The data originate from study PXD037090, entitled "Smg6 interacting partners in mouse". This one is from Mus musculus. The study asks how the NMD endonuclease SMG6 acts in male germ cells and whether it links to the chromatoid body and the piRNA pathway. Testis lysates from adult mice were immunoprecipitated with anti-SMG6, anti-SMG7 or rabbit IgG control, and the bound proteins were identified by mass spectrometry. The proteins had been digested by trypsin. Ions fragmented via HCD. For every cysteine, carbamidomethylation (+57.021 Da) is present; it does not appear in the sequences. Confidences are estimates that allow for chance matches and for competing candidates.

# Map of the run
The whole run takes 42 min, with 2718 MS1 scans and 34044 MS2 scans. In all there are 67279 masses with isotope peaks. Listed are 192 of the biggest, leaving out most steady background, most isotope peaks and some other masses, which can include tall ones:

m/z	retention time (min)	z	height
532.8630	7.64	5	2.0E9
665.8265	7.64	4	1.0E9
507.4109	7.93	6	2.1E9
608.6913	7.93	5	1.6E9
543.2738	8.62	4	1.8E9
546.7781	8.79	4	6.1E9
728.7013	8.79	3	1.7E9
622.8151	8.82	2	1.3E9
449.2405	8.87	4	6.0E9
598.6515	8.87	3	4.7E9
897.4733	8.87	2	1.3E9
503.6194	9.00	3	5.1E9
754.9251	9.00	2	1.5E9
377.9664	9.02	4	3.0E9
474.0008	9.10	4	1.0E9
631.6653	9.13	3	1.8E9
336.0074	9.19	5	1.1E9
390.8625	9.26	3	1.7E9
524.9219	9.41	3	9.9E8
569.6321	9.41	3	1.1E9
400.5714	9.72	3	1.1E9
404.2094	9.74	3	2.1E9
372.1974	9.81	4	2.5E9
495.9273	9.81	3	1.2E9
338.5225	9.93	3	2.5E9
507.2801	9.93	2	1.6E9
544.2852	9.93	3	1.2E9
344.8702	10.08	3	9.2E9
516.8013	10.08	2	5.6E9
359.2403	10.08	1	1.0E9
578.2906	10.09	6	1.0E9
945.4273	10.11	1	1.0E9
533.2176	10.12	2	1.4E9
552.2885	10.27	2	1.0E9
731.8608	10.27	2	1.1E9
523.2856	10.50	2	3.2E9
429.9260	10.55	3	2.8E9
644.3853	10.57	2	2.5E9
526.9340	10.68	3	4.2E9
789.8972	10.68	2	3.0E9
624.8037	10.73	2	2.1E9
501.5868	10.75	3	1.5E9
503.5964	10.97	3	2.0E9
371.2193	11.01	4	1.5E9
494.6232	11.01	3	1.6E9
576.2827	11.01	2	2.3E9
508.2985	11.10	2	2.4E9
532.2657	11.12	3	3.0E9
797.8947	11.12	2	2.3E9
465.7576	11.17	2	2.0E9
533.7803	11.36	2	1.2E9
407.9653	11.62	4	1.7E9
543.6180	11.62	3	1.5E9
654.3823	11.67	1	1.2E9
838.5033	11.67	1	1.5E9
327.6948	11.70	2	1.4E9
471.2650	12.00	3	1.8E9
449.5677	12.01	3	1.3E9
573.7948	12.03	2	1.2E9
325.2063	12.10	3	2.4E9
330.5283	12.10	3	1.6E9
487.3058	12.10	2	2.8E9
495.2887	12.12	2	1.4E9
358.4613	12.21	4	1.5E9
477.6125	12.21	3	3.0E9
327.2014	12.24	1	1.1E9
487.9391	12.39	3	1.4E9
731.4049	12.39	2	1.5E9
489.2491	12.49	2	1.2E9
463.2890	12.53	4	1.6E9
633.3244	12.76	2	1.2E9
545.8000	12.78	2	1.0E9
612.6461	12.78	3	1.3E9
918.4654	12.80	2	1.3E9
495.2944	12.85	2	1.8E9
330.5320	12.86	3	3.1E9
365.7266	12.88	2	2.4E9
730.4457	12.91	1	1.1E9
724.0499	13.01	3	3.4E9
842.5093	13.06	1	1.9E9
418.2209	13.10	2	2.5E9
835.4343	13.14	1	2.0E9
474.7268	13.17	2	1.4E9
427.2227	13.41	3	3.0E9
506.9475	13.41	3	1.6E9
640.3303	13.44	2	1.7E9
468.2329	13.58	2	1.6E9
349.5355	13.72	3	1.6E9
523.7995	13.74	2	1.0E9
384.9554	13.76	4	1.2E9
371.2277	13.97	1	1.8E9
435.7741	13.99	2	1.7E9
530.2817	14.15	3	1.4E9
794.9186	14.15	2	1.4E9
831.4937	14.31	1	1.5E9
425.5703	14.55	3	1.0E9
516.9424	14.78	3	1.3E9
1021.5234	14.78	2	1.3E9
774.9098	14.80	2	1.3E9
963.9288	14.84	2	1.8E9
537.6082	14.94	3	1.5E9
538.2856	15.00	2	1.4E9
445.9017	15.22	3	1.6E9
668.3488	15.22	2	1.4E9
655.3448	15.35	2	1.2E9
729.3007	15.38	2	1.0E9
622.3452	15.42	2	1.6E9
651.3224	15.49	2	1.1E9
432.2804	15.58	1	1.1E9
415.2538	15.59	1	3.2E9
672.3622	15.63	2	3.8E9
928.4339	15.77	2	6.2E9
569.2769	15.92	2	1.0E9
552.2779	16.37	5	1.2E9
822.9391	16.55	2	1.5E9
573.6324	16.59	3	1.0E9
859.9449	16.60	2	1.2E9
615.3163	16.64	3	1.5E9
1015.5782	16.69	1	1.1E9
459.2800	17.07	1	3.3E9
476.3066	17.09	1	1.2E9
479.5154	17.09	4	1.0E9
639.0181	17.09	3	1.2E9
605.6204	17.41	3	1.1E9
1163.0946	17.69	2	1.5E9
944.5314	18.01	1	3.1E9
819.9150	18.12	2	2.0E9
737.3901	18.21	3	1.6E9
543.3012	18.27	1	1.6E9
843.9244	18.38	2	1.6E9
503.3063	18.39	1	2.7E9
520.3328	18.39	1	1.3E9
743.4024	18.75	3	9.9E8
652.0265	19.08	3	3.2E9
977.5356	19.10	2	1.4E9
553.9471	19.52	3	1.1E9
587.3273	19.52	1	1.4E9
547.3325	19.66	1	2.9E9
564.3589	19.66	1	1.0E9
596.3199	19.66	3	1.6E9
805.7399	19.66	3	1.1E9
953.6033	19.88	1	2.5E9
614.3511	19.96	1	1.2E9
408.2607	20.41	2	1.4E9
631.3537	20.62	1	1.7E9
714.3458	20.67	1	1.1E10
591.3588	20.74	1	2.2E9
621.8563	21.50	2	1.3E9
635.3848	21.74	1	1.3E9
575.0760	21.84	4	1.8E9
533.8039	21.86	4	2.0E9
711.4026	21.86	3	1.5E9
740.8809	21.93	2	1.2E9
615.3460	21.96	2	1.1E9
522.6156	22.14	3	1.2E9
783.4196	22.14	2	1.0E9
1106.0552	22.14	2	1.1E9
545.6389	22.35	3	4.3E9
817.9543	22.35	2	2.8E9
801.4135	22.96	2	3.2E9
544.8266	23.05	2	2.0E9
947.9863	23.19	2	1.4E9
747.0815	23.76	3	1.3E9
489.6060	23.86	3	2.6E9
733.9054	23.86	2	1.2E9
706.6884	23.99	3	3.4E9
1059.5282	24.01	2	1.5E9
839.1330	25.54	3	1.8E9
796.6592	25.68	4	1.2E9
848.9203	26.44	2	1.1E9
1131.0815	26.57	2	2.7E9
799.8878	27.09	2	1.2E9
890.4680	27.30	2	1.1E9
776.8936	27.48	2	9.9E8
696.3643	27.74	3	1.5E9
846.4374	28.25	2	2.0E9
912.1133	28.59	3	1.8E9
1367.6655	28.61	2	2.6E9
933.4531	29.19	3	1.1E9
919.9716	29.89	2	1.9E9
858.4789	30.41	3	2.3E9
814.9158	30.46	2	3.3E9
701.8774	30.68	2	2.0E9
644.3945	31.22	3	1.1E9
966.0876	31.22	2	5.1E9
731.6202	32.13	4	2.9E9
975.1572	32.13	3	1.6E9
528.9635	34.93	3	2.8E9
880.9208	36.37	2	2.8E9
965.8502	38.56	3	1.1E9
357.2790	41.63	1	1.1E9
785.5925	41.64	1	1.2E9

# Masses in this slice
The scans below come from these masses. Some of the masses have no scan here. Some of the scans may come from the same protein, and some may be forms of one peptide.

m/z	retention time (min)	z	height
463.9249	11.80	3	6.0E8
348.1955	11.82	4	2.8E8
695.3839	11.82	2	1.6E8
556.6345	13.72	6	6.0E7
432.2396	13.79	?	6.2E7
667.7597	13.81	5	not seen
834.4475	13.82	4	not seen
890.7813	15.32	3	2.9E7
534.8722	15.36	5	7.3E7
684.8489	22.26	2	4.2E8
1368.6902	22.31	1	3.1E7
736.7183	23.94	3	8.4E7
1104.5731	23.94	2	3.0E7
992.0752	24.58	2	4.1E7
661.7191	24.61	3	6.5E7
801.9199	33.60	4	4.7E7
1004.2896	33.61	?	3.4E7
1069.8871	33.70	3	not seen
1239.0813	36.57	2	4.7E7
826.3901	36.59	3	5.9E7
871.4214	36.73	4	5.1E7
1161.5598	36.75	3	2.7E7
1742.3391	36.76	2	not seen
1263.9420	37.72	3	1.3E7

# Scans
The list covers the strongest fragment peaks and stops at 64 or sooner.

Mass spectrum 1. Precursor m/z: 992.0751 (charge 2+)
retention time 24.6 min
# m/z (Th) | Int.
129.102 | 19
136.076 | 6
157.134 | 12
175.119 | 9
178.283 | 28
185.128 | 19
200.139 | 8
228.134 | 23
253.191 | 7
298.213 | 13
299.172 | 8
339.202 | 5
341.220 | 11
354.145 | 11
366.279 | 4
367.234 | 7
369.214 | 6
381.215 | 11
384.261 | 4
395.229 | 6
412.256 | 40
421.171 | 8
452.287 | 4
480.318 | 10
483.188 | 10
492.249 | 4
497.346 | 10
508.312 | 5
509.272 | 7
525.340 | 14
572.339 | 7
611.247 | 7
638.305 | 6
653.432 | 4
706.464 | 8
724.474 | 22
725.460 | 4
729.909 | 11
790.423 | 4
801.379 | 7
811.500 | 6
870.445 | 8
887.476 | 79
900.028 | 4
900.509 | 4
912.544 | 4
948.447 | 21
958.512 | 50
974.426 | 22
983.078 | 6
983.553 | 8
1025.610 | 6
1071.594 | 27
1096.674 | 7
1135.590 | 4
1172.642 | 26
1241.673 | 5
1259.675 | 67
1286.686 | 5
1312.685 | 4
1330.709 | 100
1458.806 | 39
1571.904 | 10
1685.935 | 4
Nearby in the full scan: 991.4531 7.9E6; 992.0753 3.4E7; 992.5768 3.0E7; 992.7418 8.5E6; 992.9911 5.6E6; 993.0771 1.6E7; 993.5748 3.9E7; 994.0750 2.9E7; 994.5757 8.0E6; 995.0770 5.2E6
Potential peptides:
1) ALLNLKASTLAPGTLCLAR (99%)
Protein: Tudor domain-containing protein 6 (Tdrd6, P61407)
Peak annotations: 157.134 = a2, 175.119 = y1, 185.128 = b2, 200.139 = int. KA, 228.134 = int. LN, 298.213 = b3, 339.202 = int. LAPG, 341.220 = int. LLN, 369.214 = int. PGTL, 384.261 = a4, 395.229 = b4-NH3, 412.256 = b4, 497.346 = a5, 508.312 = b5-NH3, 525.340 = b5, 653.432 = b6, 706.464 = b7-H2O, 724.474 = b7, 729.909 = y14^2, 790.423 = y7, 811.500 = b8, 870.445 = y8-NH3, 887.476 = y8, 912.544 = b9, 958.512 = y9, 983.078 = parent-H2O^2, 983.553 = parent-NH3^2, 1071.594 = y10, 1096.674 = b11, 1172.642 = y11, 1241.673 = y12-H2O, 1259.675 = y12, 1330.709 = y13, 1458.806 = y14, 1571.904 = y15, 1685.935 = y16

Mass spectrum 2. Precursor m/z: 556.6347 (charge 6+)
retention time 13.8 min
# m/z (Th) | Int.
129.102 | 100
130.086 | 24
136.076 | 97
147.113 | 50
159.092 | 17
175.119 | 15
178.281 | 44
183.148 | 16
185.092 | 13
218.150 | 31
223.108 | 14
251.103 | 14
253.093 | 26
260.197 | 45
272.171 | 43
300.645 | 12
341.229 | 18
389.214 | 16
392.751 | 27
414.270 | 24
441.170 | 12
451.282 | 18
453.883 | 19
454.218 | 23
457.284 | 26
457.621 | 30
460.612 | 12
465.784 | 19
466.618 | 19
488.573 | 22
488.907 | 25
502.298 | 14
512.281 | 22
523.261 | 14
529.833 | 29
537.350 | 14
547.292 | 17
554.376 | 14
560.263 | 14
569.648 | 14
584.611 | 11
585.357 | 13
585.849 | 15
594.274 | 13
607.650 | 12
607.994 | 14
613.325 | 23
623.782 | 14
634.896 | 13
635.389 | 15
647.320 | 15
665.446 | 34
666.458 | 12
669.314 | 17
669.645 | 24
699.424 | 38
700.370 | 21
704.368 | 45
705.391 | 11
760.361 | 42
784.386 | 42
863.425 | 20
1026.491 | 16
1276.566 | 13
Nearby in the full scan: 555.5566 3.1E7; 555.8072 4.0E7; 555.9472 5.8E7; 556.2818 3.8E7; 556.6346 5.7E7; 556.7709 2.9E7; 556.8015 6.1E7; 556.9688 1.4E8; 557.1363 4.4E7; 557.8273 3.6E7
Potential peptides:
1) LARPVKHQKPLEPSVQLHSYYYSTHDLK (99%)
Protein: Tudor domain-containing protein 6 (Tdrd6, P61407)
Peak annotations: 129.102 = y1-H2O, 130.086 = y1-NH3, 136.076 = imm(Y), 147.113 = y1, 260.197 = y2, 341.229 = b3, 392.751 = b7-H2O^2, 441.170 = int. STHD, 465.784 = b8^2, 466.618 = b12^3, 512.281 = y4, 529.833 = b9^2, 537.350 = b5, 613.325 = y5, 634.896 = b11^2, 665.446 = b6, 699.424 = b12^2, 700.370 = y6, 863.425 = y7, 1026.491 = y8

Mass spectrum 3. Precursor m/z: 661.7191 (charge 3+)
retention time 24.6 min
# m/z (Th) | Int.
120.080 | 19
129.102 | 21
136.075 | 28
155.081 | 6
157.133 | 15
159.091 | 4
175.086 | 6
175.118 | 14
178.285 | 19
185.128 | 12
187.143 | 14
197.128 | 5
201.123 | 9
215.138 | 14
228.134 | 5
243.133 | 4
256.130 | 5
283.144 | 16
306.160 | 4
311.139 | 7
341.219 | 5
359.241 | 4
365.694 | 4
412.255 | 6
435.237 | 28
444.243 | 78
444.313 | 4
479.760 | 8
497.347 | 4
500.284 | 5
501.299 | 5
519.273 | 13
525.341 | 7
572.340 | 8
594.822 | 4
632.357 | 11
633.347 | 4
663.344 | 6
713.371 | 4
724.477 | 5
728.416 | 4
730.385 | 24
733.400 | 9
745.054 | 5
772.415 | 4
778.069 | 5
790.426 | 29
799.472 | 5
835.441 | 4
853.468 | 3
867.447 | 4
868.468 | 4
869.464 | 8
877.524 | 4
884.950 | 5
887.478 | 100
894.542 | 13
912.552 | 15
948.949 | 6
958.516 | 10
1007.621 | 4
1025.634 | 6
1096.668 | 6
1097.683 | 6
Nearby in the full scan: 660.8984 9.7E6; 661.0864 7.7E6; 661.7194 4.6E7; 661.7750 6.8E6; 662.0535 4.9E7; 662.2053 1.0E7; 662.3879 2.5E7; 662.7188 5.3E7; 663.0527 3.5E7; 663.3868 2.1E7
Same neutral mass as scan 1, at another charge and at about the same time. The peaks in common include that scan's b5, b7, b9, b11, y1, y7, y8 and y9.
Potential peptides:
1) ALLNLKASTLAPGTLCLAR (99%)
Protein: Tudor domain-containing protein 6 (Tdrd6, P61407)
Peak annotations: 155.081 = int. PG, 157.133 = a2, 175.118 = y1, 185.128 = b2, 187.143 = int. TL-CO, 197.128 = int. TL-H2O, 215.138 = int. TL, 228.134 = int. LN, 256.130 = int. PGT, 341.219 = int. LLN, 359.241 = y3, 412.255 = b4, 435.237 = y8-H2O^2, 444.243 = y8^2, 479.760 = y9^2, 497.347 = a5, 519.273 = y4, 525.341 = b5, 632.357 = y5, 724.477 = b7, 733.400 = y6, 772.415 = y7-H2O, 790.426 = y7, 869.464 = y8-H2O, 887.478 = y8, 894.542 = b9-H2O, 912.552 = b9, 958.516 = y9, 1007.621 = b10-H2O, 1025.634 = b10, 1096.668 = b11

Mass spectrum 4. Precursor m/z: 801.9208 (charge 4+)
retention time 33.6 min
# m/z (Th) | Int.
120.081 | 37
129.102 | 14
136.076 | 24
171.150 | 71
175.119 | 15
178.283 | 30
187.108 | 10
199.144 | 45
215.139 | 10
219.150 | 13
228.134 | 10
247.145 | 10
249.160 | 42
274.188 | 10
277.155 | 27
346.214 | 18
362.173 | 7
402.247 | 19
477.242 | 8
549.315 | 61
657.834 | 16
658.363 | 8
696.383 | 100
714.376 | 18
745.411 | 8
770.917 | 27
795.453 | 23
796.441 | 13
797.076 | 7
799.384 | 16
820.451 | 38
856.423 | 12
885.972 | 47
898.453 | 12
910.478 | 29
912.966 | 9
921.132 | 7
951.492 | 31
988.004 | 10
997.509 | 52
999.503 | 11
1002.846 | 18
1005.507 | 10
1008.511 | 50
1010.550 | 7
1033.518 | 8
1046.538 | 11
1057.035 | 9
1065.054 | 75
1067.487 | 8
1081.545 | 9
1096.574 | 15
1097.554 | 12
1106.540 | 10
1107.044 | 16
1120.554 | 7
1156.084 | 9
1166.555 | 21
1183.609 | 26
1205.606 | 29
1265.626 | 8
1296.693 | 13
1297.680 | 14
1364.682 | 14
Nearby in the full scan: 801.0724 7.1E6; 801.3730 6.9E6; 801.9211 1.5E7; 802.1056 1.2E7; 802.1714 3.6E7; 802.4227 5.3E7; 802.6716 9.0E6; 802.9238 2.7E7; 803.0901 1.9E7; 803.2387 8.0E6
Potential peptides:
1) VVFVDYGDRDVVSTKDILSVSDVFFQVR (99%)
Protein: Tudor domain-containing protein 6 (Tdrd6, P61407)
Peak annotations: 120.081 = imm(F), 136.076 = imm(Y), 171.150 = a2, 175.119 = y1, 187.108 = int. VS, 199.144 = b2, 219.150 = int. VF-CO, 228.134 = int. QV, 247.145 = int. VF, 274.188 = y2, 346.214 = b3, 362.173 = int. FVD, 402.247 = y3, 549.315 = y4, 696.383 = y5, 795.453 = y6, 898.453 = b16^2, 910.478 = y7, 997.509 = y8, 1002.846 = y26^3, 1033.518 = b9-H2O, 1046.538 = b19-NH3^2, 1096.574 = y9, 1166.555 = b10, 1183.609 = y10, 1205.606 = b22^2, 1265.626 = b11, 1296.693 = y11, 1364.682 = b12

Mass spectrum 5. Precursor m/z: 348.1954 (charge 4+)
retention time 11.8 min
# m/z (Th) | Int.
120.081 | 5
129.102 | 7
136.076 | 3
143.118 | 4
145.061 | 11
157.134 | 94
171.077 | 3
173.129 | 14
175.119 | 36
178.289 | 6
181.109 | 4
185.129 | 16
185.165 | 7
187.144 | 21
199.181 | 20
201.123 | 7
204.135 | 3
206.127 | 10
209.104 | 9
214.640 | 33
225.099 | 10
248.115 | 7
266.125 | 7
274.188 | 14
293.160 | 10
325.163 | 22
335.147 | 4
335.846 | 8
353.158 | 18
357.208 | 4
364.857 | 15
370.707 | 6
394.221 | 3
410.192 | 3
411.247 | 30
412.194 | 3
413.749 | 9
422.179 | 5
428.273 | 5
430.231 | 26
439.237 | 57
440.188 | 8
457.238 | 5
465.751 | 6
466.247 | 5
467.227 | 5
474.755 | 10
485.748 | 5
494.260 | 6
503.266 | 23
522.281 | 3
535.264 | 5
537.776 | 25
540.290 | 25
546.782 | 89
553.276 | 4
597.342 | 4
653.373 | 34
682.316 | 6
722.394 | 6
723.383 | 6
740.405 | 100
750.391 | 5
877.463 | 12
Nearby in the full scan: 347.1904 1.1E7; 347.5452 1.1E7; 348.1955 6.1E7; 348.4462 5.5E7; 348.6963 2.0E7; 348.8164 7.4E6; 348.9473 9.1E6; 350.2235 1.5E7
Potential peptides:
1) ALISGAHSLEHVR (99%)
Protein: Tudor domain-containing protein 6 (Tdrd6, P61407)
Peak annotations: 145.061 = int. SG, 157.134 = a2, 173.129 = int. IS-CO, 175.119 = y1, 181.109 = int. AH-CO, 185.129 = b2, 201.123 = int. IS, 206.127 = y3^2, 209.104 = int. AH, 225.099 = int. HS, 266.125 = int. GAH, 274.188 = y2, 293.160 = y7^3, 335.846 = y9^3, 353.158 = int. SGAH, 364.857 = y10^3, 370.707 = y6^2, 394.221 = y3-NH3, 411.247 = y3, 430.231 = y7-H2O^2, 439.237 = y7^2, 465.751 = y8-H2O^2, 466.247 = y8-NH3^2, 467.227 = int. HSLE, 474.755 = y8^2, 494.260 = y9-H2O^2, 503.266 = y9^2, 522.281 = y4-H2O, 537.776 = y10-H2O^2, 540.290 = y4, 546.782 = y10^2, 653.373 = y5, 722.394 = y6-H2O, 723.383 = y6-NH3, 740.405 = y6, 877.463 = y7

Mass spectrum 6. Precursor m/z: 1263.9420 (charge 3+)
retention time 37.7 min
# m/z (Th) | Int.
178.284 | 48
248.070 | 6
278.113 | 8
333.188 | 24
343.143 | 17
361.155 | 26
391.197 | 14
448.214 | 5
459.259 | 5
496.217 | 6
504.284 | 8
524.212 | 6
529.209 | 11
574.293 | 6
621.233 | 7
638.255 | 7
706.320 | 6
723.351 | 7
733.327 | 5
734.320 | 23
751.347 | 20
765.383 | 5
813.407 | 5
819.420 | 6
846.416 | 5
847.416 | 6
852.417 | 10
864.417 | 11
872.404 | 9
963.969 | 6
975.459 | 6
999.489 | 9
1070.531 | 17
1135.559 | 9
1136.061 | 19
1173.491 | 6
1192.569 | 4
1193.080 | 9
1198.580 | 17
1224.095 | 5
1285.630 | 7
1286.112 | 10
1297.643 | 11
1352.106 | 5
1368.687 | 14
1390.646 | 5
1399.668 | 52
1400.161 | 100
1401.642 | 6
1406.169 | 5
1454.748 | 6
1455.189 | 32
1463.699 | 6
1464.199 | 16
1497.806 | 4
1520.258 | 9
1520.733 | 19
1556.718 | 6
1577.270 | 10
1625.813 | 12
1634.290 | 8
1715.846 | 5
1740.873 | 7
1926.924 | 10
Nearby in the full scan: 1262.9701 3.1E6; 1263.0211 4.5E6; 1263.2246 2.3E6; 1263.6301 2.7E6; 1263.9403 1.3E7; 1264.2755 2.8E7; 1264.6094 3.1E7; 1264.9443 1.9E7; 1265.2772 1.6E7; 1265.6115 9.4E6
Potential peptides:
1) CSLYNLIQPMGENPFVWDEKAVQAFSGFIDSAR (99%)
Protein: Tudor domain-containing protein 6 (Tdrd6, P61407)
Peak annotations: 248.070 = b2, 278.113 = int. YN, 333.188 = y3, 343.143 = b3-H2O, 361.155 = b3, 391.197 = int. LYN, 448.214 = y4, 496.217 = a4, 524.212 = b4, 529.209 = int. PMGEN, 621.233 = b5-NH3, 638.255 = b5, 723.351 = a6, 733.327 = b6-H2O, 734.320 = b6-NH3, 751.347 = b6, 765.383 = y7, 813.407 = y15^2, 846.416 = b7-H2O, 847.416 = b7-NH3, 852.417 = y8, 864.417 = b7, 963.969 = y17^2, 975.459 = b8-NH3, 999.489 = y9, 1070.531 = y10, 1135.559 = y20^2, 1136.061 = y20^2 M+1, 1192.569 = y21^2, 1193.080 = y21^2 M+1, 1198.580 = y11, 1285.630 = y23^2, 1297.643 = y12, 1352.106 = b23-NH3^2, 1368.687 = y13, 1390.646 = y25-H2O^2, 1399.668 = y25^2, 1400.161 = y25^2 M+1, 1455.189 = y26-NH3^2, 1463.699 = y26^2, 1464.199 = y26^2 M+1, 1520.258 = y27^2, 1625.813 = y15, 1740.873 = y16, 1926.924 = y17

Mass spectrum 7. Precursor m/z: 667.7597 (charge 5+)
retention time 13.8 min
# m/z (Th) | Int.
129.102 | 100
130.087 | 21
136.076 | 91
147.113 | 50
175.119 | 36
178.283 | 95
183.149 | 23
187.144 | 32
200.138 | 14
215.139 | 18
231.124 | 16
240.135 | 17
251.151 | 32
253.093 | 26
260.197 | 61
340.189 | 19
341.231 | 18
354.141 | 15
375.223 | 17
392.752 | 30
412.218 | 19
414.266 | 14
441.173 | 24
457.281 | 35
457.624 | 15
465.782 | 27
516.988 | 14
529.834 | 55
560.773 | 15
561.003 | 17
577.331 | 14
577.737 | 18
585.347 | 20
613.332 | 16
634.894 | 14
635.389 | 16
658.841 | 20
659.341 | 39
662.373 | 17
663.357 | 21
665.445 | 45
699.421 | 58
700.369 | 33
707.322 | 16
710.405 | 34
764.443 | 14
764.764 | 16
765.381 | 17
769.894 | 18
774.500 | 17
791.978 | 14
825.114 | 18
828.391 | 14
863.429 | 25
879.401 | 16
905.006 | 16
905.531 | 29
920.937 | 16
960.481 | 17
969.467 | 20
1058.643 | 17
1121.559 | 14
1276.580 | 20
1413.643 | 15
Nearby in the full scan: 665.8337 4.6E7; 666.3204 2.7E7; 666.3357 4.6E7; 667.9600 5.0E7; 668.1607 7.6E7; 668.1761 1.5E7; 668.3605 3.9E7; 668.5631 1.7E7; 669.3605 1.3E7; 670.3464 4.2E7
The same neutral mass as scan 2, in a different charge state and at about the same time. Recurring here: scan 2's b9^2, b11^2, b12^2, y1, y2, y5, y6 and y7.
Potential peptides:
1) LARPVKHQKPLEPSVQLHSYYYSTHDLK (99%)
Protein: Tudor domain-containing protein 6 (Tdrd6, P61407)
Peak annotations: 129.102 = y1-H2O, 130.087 = y1-NH3, 136.076 = imm(Y), 147.113 = y1, 251.151 = int. LH, 253.093 = int. HD, 260.197 = y2, 341.231 = b3, 354.141 = int. THD, 375.223 = y3, 392.752 = b7-H2O^2, 412.218 = int. PSVQ, 441.173 = int. STHD, 457.281 = b8-NH3^2, 465.782 = b8^2, 529.834 = b9^2, 561.003 = b15^3, 613.332 = y5, 634.894 = b11^2, 665.445 = b6, 699.421 = b12^2, 700.369 = y6, 707.322 = y11^2, 863.429 = y7, 920.937 = y15^2, 960.481 = y16-H2O^2, 969.467 = y16^2, 1058.643 = b9, 1276.580 = y10, 1413.643 = y11

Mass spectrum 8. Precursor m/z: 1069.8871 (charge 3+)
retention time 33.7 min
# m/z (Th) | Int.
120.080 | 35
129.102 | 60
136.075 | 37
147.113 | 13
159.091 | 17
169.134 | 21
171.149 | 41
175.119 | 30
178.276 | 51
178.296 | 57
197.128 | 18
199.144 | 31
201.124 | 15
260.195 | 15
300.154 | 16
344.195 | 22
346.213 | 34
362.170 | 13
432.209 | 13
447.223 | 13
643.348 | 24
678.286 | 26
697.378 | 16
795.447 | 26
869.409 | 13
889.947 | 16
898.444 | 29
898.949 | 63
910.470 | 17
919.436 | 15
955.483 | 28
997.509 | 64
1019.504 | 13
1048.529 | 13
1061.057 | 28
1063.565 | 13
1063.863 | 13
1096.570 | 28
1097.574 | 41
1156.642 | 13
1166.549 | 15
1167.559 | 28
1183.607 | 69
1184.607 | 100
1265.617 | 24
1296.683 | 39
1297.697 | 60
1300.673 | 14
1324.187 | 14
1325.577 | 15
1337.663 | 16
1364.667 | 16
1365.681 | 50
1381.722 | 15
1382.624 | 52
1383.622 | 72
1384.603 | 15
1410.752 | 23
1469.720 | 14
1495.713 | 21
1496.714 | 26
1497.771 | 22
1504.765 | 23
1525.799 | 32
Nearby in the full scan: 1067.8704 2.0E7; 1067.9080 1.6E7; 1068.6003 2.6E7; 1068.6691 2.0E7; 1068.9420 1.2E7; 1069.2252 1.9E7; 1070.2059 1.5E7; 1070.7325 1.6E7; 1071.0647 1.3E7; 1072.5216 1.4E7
Potential peptides:
1) VVFVDYGDRDVVSTKDILSVSDVFFQVR selected as M+3 (90%)
Protein: Tudor domain-containing protein 6 (Tdrd6, P61407)
Peak annotations: 120.080 = imm(F), 136.075 = imm(Y), 171.149 = a2, 175.119 = y1, 199.144 = b2, 346.213 = b3, 362.170 = int. FVD, 432.209 = int. STKD, 447.223 = y7-NH3^2, 795.447 = y6, 889.947 = b16-NH3^2, 898.444 = b16^2, 898.949 = b16^2 M+1, 910.470 = y7, 997.509 = y8, 1096.570 = y9, 1097.574 = y9 M+1, 1166.549 = b10, 1167.559 = b10 M+1, 1183.607 = y10, 1184.607 = y10 M+1, 1265.617 = b11, 1296.683 = y11, 1297.697 = y11 M+1, 1364.667 = b12, 1365.681 = b12 M+1

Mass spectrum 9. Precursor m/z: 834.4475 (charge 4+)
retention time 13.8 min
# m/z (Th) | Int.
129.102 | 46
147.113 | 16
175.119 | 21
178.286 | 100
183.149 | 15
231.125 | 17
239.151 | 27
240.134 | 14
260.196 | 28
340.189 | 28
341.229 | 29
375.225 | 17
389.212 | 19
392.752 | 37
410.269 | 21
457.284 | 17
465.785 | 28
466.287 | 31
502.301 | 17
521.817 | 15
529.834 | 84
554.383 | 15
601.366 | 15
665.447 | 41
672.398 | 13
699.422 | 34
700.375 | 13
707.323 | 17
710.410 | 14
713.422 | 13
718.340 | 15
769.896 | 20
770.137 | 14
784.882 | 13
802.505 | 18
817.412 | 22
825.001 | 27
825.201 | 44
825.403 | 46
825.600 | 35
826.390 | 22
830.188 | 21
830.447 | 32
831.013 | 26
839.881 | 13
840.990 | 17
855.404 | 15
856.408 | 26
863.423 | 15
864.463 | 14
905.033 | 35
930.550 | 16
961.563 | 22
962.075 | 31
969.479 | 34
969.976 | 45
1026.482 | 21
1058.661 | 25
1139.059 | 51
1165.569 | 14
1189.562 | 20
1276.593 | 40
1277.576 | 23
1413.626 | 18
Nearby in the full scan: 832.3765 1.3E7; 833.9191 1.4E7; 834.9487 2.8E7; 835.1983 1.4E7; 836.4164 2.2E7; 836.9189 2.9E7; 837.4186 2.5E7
The same neutral mass as scan 7, at another charge and at about the same time. The peaks in common include scan 7's y2, y3, y6, y7, y10, y11, y11^2 and y16^2.
Potential peptides:
1) LARPVKHQKPLEPSVQLHSYYYSTHDLK (99%)
Protein: Tudor domain-containing protein 6 (Tdrd6, P61407)
Peak annotations: 129.102 = y1-H2O, 147.113 = y1, 260.196 = y2, 340.189 = int. PLE, 341.229 = b3, 375.225 = y3, 392.752 = b7-H2O^2, 465.785 = b8^2, 466.287 = b8^2 M+1, 529.834 = b9^2, 665.447 = b6, 699.422 = b12^2, 700.375 = y6, 707.323 = y11^2, 802.505 = b7, 830.188 = parent-NH3^4, 830.447 = parent-NH3^4 M+1, 840.990 = b15^2, 863.423 = y7, 905.033 = b16^2, 930.550 = b8, 961.563 = b17^2, 969.479 = y16^2, 969.976 = y16^2 M+1, 1026.482 = y8, 1058.661 = b9, 1139.059 = y19^2, 1189.562 = y9, 1276.593 = y10, 1413.626 = y11

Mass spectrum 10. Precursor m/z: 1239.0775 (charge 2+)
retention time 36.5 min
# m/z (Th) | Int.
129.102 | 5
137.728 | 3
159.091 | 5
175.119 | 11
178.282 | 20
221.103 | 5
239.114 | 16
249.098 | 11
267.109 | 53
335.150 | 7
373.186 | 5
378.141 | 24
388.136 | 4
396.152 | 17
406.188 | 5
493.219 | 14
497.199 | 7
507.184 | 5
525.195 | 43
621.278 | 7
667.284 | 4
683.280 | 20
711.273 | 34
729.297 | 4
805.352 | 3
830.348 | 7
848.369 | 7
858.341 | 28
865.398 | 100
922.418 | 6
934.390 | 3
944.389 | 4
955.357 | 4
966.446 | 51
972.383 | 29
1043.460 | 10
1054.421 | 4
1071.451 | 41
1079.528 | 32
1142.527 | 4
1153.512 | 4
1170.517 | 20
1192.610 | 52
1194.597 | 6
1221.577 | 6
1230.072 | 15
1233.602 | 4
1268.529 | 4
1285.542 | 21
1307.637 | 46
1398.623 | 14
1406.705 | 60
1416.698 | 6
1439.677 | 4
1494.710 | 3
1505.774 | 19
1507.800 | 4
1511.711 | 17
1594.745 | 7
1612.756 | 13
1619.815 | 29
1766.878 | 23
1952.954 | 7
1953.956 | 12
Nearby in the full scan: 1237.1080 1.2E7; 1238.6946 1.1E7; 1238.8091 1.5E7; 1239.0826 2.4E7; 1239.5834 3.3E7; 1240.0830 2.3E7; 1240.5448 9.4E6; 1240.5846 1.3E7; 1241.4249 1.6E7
Potential peptides:
1) HEEEWFNVVDLLTPFQSACR (99%)
Protein: Tudor domain-containing protein 6 (Tdrd6, P61407)
Peak annotations: 159.091 = imm(W), 175.119 = y1, 239.114 = a2, 249.098 = b2-H2O, 267.109 = b2, 335.150 = y2, 373.186 = int. PFQ, 378.141 = b3-H2O, 388.136 = int. EEE, 396.152 = b3, 406.188 = y3, 493.219 = y4, 497.199 = a4, 507.184 = b4-H2O, 525.195 = b4, 621.278 = y5, 683.280 = a5, 711.273 = b5, 830.348 = a6, 848.369 = y7-NH3, 858.341 = b6, 865.398 = y7, 944.389 = a7, 955.357 = b7-NH3, 966.446 = y8, 972.383 = b7, 1043.460 = a8, 1054.421 = b8-NH3, 1071.451 = b8, 1079.528 = y9, 1142.527 = a9, 1170.517 = b9, 1192.610 = y10, 1230.072 = parent-H2O^2, 1268.529 = b10-NH3, 1285.542 = b10, 1307.637 = y11, 1398.623 = b11, 1406.705 = y12, 1505.774 = y13, 1511.711 = b12, 1594.745 = b13-H2O, 1612.756 = b13, 1619.815 = y14, 1766.878 = y15, 1952.954 = y16, 1953.956 = y16 M+1

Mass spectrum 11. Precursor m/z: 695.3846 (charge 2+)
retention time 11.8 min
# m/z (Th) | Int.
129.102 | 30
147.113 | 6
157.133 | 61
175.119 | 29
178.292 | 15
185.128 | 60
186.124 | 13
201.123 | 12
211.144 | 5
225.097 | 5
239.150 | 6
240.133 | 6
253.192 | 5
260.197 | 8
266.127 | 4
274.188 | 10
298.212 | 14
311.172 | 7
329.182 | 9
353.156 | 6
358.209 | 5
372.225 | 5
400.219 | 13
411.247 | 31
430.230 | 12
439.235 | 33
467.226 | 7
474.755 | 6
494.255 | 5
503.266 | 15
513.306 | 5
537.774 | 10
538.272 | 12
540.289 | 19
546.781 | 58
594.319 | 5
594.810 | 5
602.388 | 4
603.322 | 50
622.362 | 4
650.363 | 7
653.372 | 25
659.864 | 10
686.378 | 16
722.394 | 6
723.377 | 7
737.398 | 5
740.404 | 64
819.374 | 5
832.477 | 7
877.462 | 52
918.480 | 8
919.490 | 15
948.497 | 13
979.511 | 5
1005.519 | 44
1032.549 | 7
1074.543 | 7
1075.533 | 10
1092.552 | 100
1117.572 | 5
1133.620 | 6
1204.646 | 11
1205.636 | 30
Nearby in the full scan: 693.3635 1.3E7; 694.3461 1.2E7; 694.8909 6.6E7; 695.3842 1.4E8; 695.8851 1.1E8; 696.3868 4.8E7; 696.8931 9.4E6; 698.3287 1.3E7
The same neutral mass as scan 5, at another charge and at about the same time. The peaks in common include scan 5's y4, y5, y6, y7, y7^2, y8^2, y9^2 and y10^2.
Potential peptides:
1) ALISGAHSLEHVR (99%)
Protein: Tudor domain-containing protein 6 (Tdrd6, P61407)
Peak annotations: 157.133 = a2, 175.119 = y1, 185.128 = b2, 201.123 = int. IS, 225.097 = int. HS, 266.127 = int. GAH, 274.188 = y2, 298.212 = b3, 329.182 = int. ISGA, 353.156 = int. SGAH, 411.247 = y3, 430.230 = y7-H2O^2, 439.235 = y7^2, 467.226 = int. HSLE, 474.755 = y8^2, 494.255 = y9-H2O^2, 503.266 = y9^2, 513.306 = b6, 537.774 = y10-H2O^2, 538.272 = y10-NH3^2, 540.289 = y4, 546.781 = y10^2, 594.319 = y11-H2O^2, 594.810 = y11-NH3^2, 603.322 = y11^2, 622.362 = a7, 650.363 = b7, 653.372 = y5, 659.864 = y12^2, 686.378 = parent-H2O^2, 722.394 = y6-H2O, 723.377 = y6-NH3, 737.398 = b8, 740.404 = y6, 877.462 = y7, 948.497 = y8, 979.511 = b10, 1005.519 = y9, 1074.543 = y10-H2O, 1075.533 = y10-NH3, 1092.552 = y10, 1205.636 = y11

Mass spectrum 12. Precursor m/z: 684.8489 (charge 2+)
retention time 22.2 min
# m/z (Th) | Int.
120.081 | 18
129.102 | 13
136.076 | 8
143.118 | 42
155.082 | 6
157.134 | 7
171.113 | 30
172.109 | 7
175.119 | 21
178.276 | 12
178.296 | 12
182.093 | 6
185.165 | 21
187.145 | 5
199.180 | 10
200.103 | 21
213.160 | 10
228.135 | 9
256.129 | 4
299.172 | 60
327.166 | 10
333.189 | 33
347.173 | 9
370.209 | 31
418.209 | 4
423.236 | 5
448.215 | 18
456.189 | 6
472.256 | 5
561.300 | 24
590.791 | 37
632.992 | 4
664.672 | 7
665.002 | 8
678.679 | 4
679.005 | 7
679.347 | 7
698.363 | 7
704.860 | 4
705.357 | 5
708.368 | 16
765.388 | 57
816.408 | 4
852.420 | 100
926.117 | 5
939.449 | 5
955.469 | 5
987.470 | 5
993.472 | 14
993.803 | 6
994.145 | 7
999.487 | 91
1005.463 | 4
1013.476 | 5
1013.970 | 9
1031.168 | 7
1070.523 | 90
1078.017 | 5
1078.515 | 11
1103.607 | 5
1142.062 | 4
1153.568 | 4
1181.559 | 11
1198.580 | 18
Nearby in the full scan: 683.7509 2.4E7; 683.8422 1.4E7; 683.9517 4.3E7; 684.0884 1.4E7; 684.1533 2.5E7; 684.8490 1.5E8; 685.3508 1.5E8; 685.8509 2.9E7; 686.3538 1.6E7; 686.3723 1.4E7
Relative to scan 6, this peptide measures about 2421.12 Da lighter. Shared peaks include that scan's y3, y4, y7, y8, y9, y10 and y11.
Potential peptides:
1) AVQAFSGFIDSAR (99%)
Protein: Tudor domain-containing protein 6 (Tdrd6, P61407)
Peak annotations: 120.081 = imm(F), 143.118 = a2, 171.113 = b2, 172.109 = int. QA-CO, 175.119 = y1, 200.103 = int. QA, 228.135 = int. VQ, 299.172 = b3, 333.189 = y3, 347.173 = int. QAF, 370.209 = b4, 448.215 = y4, 561.300 = y5, 590.791 = y11-H2O^2, 708.368 = y6, 765.388 = y7, 852.420 = y8, 999.487 = y9, 1070.523 = y10, 1181.559 = y11-NH3, 1198.580 = y11

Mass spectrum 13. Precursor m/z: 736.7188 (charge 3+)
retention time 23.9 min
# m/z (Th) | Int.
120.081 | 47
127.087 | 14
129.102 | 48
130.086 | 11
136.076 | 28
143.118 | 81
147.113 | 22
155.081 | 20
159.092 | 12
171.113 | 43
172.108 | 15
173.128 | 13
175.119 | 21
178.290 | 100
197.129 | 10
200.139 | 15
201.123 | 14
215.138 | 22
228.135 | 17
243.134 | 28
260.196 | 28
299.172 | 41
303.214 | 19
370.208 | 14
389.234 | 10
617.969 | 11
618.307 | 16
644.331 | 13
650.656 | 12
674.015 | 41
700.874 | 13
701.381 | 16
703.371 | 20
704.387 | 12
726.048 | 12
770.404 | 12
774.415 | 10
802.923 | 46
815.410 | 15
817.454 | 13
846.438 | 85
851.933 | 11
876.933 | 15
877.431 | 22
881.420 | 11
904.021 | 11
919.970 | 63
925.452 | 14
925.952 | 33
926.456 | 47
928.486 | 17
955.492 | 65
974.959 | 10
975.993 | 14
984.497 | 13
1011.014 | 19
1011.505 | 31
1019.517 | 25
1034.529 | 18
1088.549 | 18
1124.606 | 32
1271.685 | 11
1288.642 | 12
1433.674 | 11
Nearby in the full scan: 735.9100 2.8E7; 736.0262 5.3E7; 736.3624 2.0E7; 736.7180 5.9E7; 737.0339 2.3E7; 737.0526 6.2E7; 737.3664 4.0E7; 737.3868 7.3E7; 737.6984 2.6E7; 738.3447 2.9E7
Against scan 12, the neutral mass is about 839.45 Da heavier. Shared peaks include scan 12's b2, b3 and b4.
Potential peptides:
1) AVQAFSGFIDSARQNNLELK (99%)
Protein: Tudor domain-containing protein 6 (Tdrd6, P61407)
Peak annotations: 120.081 = imm(F), 129.102 = y1-H2O, 130.086 = y1-NH3, 143.118 = a2, 147.113 = y1, 171.113 = b2, 200.139 = int. VQ-CO, 215.138 = int. LE-CO, 228.135 = int. VQ, 243.134 = int. LE, 260.196 = y2, 299.172 = b3, 370.208 = b4, 389.234 = y3, 644.331 = y11^2, 700.874 = y12^2, 701.381 = y12^2 M+1, 774.415 = y13^2, 802.923 = y14^2, 846.438 = y15^2, 919.970 = y16^2, 955.492 = y17^2, 1011.014 = y18-NH3^2, 1019.517 = y18^2

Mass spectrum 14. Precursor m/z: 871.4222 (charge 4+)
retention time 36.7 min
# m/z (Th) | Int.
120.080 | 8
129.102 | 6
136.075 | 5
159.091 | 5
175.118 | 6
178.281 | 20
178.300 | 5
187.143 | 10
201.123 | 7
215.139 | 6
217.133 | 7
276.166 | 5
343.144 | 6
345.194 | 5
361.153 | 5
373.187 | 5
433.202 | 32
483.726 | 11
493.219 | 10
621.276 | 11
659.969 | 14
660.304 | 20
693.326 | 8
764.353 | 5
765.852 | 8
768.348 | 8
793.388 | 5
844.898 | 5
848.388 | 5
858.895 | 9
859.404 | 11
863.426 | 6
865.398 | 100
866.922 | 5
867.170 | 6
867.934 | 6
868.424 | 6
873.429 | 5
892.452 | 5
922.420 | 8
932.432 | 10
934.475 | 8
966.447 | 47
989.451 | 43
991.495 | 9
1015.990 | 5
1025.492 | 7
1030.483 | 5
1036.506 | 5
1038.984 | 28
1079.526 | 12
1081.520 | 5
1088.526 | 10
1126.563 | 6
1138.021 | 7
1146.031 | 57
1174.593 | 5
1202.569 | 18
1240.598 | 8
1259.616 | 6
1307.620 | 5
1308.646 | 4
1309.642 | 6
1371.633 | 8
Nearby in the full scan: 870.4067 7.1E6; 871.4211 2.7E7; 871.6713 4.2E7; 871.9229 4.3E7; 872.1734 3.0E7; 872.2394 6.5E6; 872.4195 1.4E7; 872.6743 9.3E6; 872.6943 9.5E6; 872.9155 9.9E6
Relative to scan 10, this peptide measures about 1005.52 Da heavier. The peaks in common include scan 10's y1, y4, y5, y7, y8 and y9.
Potential peptides:
1) CTVFALASRHEEEWFNVVDLLTPFQSACR (99%)
Protein: Tudor domain-containing protein 6 (Tdrd6, P61407)
Peak annotations: 120.080 = imm(F), 159.091 = imm(W), 175.118 = y1, 187.143 = int. LT-CO, 201.123 = int. TV, 215.139 = int. LT, 343.144 = b3-H2O, 361.153 = b3, 373.187 = int. PFQ, 433.202 = y7^2, 483.726 = y8^2, 493.219 = y4, 621.276 = y5, 659.969 = b16^3, 660.304 = b16^3 M+1, 764.353 = b19^3, 765.852 = b13^2, 768.348 = y6, 858.895 = b14^2, 859.404 = b14^2 M+1, 865.398 = y7, 866.922 = parent-H2O^4, 867.170 = parent-NH3^4, 873.429 = b22^3, 932.432 = b15^2, 966.447 = y8, 989.451 = b16^2, 1030.483 = b17-NH3^2, 1038.984 = b17^2, 1079.526 = y9, 1088.526 = b18^2, 1146.031 = b19^2, 1174.593 = y10-H2O, 1202.569 = b20^2, 1309.642 = b22^2

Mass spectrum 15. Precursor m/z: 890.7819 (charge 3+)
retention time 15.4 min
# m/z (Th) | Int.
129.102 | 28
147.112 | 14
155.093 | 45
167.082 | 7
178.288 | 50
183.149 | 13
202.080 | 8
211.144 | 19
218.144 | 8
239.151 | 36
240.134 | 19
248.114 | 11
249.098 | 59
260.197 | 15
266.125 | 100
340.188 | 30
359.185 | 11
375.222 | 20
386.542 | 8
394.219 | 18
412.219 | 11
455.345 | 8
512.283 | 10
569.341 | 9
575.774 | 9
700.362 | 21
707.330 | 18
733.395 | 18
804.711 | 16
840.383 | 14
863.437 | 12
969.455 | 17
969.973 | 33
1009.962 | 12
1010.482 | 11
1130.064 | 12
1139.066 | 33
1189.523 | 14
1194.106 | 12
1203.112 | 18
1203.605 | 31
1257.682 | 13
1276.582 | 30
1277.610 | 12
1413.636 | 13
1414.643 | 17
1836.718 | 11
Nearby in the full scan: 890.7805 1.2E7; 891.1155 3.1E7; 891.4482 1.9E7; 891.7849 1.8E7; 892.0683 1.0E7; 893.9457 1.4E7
Compared with scan 9, the neutral mass is about 664.44 Da lighter. Recurring here: scan 9's y2, y3, y6, y7, y10, y11, y11^2 and y19^2. Moved by the same mass: that scan's b9 to 394.219 (b3 here).
Potential peptides:
1) HQKPLEPSVQLHSYYYSTHDLK (99%)
Protein: Tudor domain-containing protein 6 (Tdrd6, P61407)
Peak annotations: 129.102 = y1-H2O, 147.112 = y1, 183.149 = int. PL-CO, 211.144 = int. PL, 248.114 = b2-H2O, 249.098 = b2-NH3, 260.197 = y2, 266.125 = b2, 340.188 = int. PLE, 375.222 = y3, 394.219 = b3, 412.219 = int. PSVQ, 512.283 = y4, 700.362 = y6, 707.330 = y11^2, 733.395 = b6, 863.437 = y7, 969.455 = y16^2, 1130.064 = y19-H2O^2, 1139.066 = y19^2, 1194.106 = y20-H2O^2, 1203.112 = y20^2, 1203.605 = y20^2 M+1, 1257.682 = b11, 1276.582 = y10, 1413.636 = y11, 1414.643 = y11 M+1

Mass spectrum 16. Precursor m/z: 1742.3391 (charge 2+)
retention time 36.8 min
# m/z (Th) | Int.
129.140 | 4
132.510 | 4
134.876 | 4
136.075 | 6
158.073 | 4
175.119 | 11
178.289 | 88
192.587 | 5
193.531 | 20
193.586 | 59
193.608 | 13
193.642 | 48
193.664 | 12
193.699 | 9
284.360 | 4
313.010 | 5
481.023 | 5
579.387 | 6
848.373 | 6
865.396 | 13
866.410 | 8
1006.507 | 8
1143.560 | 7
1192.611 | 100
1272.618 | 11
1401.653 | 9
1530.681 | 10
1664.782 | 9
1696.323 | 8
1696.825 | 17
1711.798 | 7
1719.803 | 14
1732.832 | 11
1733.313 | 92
Potential peptides:
1) CTVFALASRHEEEWFNVVDLLTPFQSACR selected as M+1 (90%)
Protein: Tudor domain-containing protein 6 (Tdrd6, P61407)
Peak annotations: 175.119 = y1, 848.373 = y7-NH3, 865.396 = y7, 1006.507 = b9, 1143.560 = b10, 1192.611 = y10, 1272.618 = b11, 1401.653 = b12, 1530.681 = b13, 1732.832 = parent-H2O^2, 1733.313 = parent-NH3^2

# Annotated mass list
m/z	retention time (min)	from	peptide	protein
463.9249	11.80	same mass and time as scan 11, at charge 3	ALISGAHSLEHVR	Tdrd6
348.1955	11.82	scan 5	ALISGAHSLEHVR	Tdrd6
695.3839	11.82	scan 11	ALISGAHSLEHVR	Tdrd6
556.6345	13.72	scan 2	LARPVKHQKPLEPSVQLHSYYYSTHDLK	Tdrd6
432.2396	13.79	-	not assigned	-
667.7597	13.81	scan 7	LARPVKHQKPLEPSVQLHSYYYSTHDLK	Tdrd6
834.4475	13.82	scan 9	LARPVKHQKPLEPSVQLHSYYYSTHDLK	Tdrd6
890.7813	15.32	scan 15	HQKPLEPSVQLHSYYYSTHDLK	Tdrd6
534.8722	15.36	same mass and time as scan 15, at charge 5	HQKPLEPSVQLHSYYYSTHDLK	Tdrd6
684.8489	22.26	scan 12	AVQAFSGFIDSAR	Tdrd6
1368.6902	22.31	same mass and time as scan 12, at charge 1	AVQAFSGFIDSAR	Tdrd6
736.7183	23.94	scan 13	AVQAFSGFIDSARQNNLELK	Tdrd6
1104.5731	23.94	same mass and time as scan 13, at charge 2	AVQAFSGFIDSARQNNLELK	Tdrd6
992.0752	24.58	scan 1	ALLNLKASTLAPGTLCLAR	Tdrd6
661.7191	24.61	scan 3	ALLNLKASTLAPGTLCLAR	Tdrd6
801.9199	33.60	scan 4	VVFVDYGDRDVVSTKDILSVSDVFFQVR	Tdrd6
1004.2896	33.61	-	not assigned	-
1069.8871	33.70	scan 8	VVFVDYGDRDVVSTKDILSVSDVFFQVR selected as M+3	Tdrd6
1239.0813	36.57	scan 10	HEEEWFNVVDLLTPFQSACR	Tdrd6
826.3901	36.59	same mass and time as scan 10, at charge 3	HEEEWFNVVDLLTPFQSACR	Tdrd6
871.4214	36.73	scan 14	CTVFALASRHEEEWFNVVDLLTPFQSACR	Tdrd6
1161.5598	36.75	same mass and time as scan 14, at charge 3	CTVFALASRHEEEWFNVVDLLTPFQSACR	Tdrd6
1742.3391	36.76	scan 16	CTVFALASRHEEEWFNVVDLLTPFQSACR selected as M+1	Tdrd6
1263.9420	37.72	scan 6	CSLYNLIQPMGENPFVWDEKAVQAFSGFIDSAR	Tdrd6

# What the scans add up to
- Scans 1, 2, 3, 4, 5, 6, 7, 8, 9, 10, 11, 12, 13, 14, 15 and 16: 10 peptides of Tudor domain-containing protein 6 (Tdrd6, P61407). These scans cover residues 840-880, 886-954, 961-988 and 1030-1048 of its 2134 residues.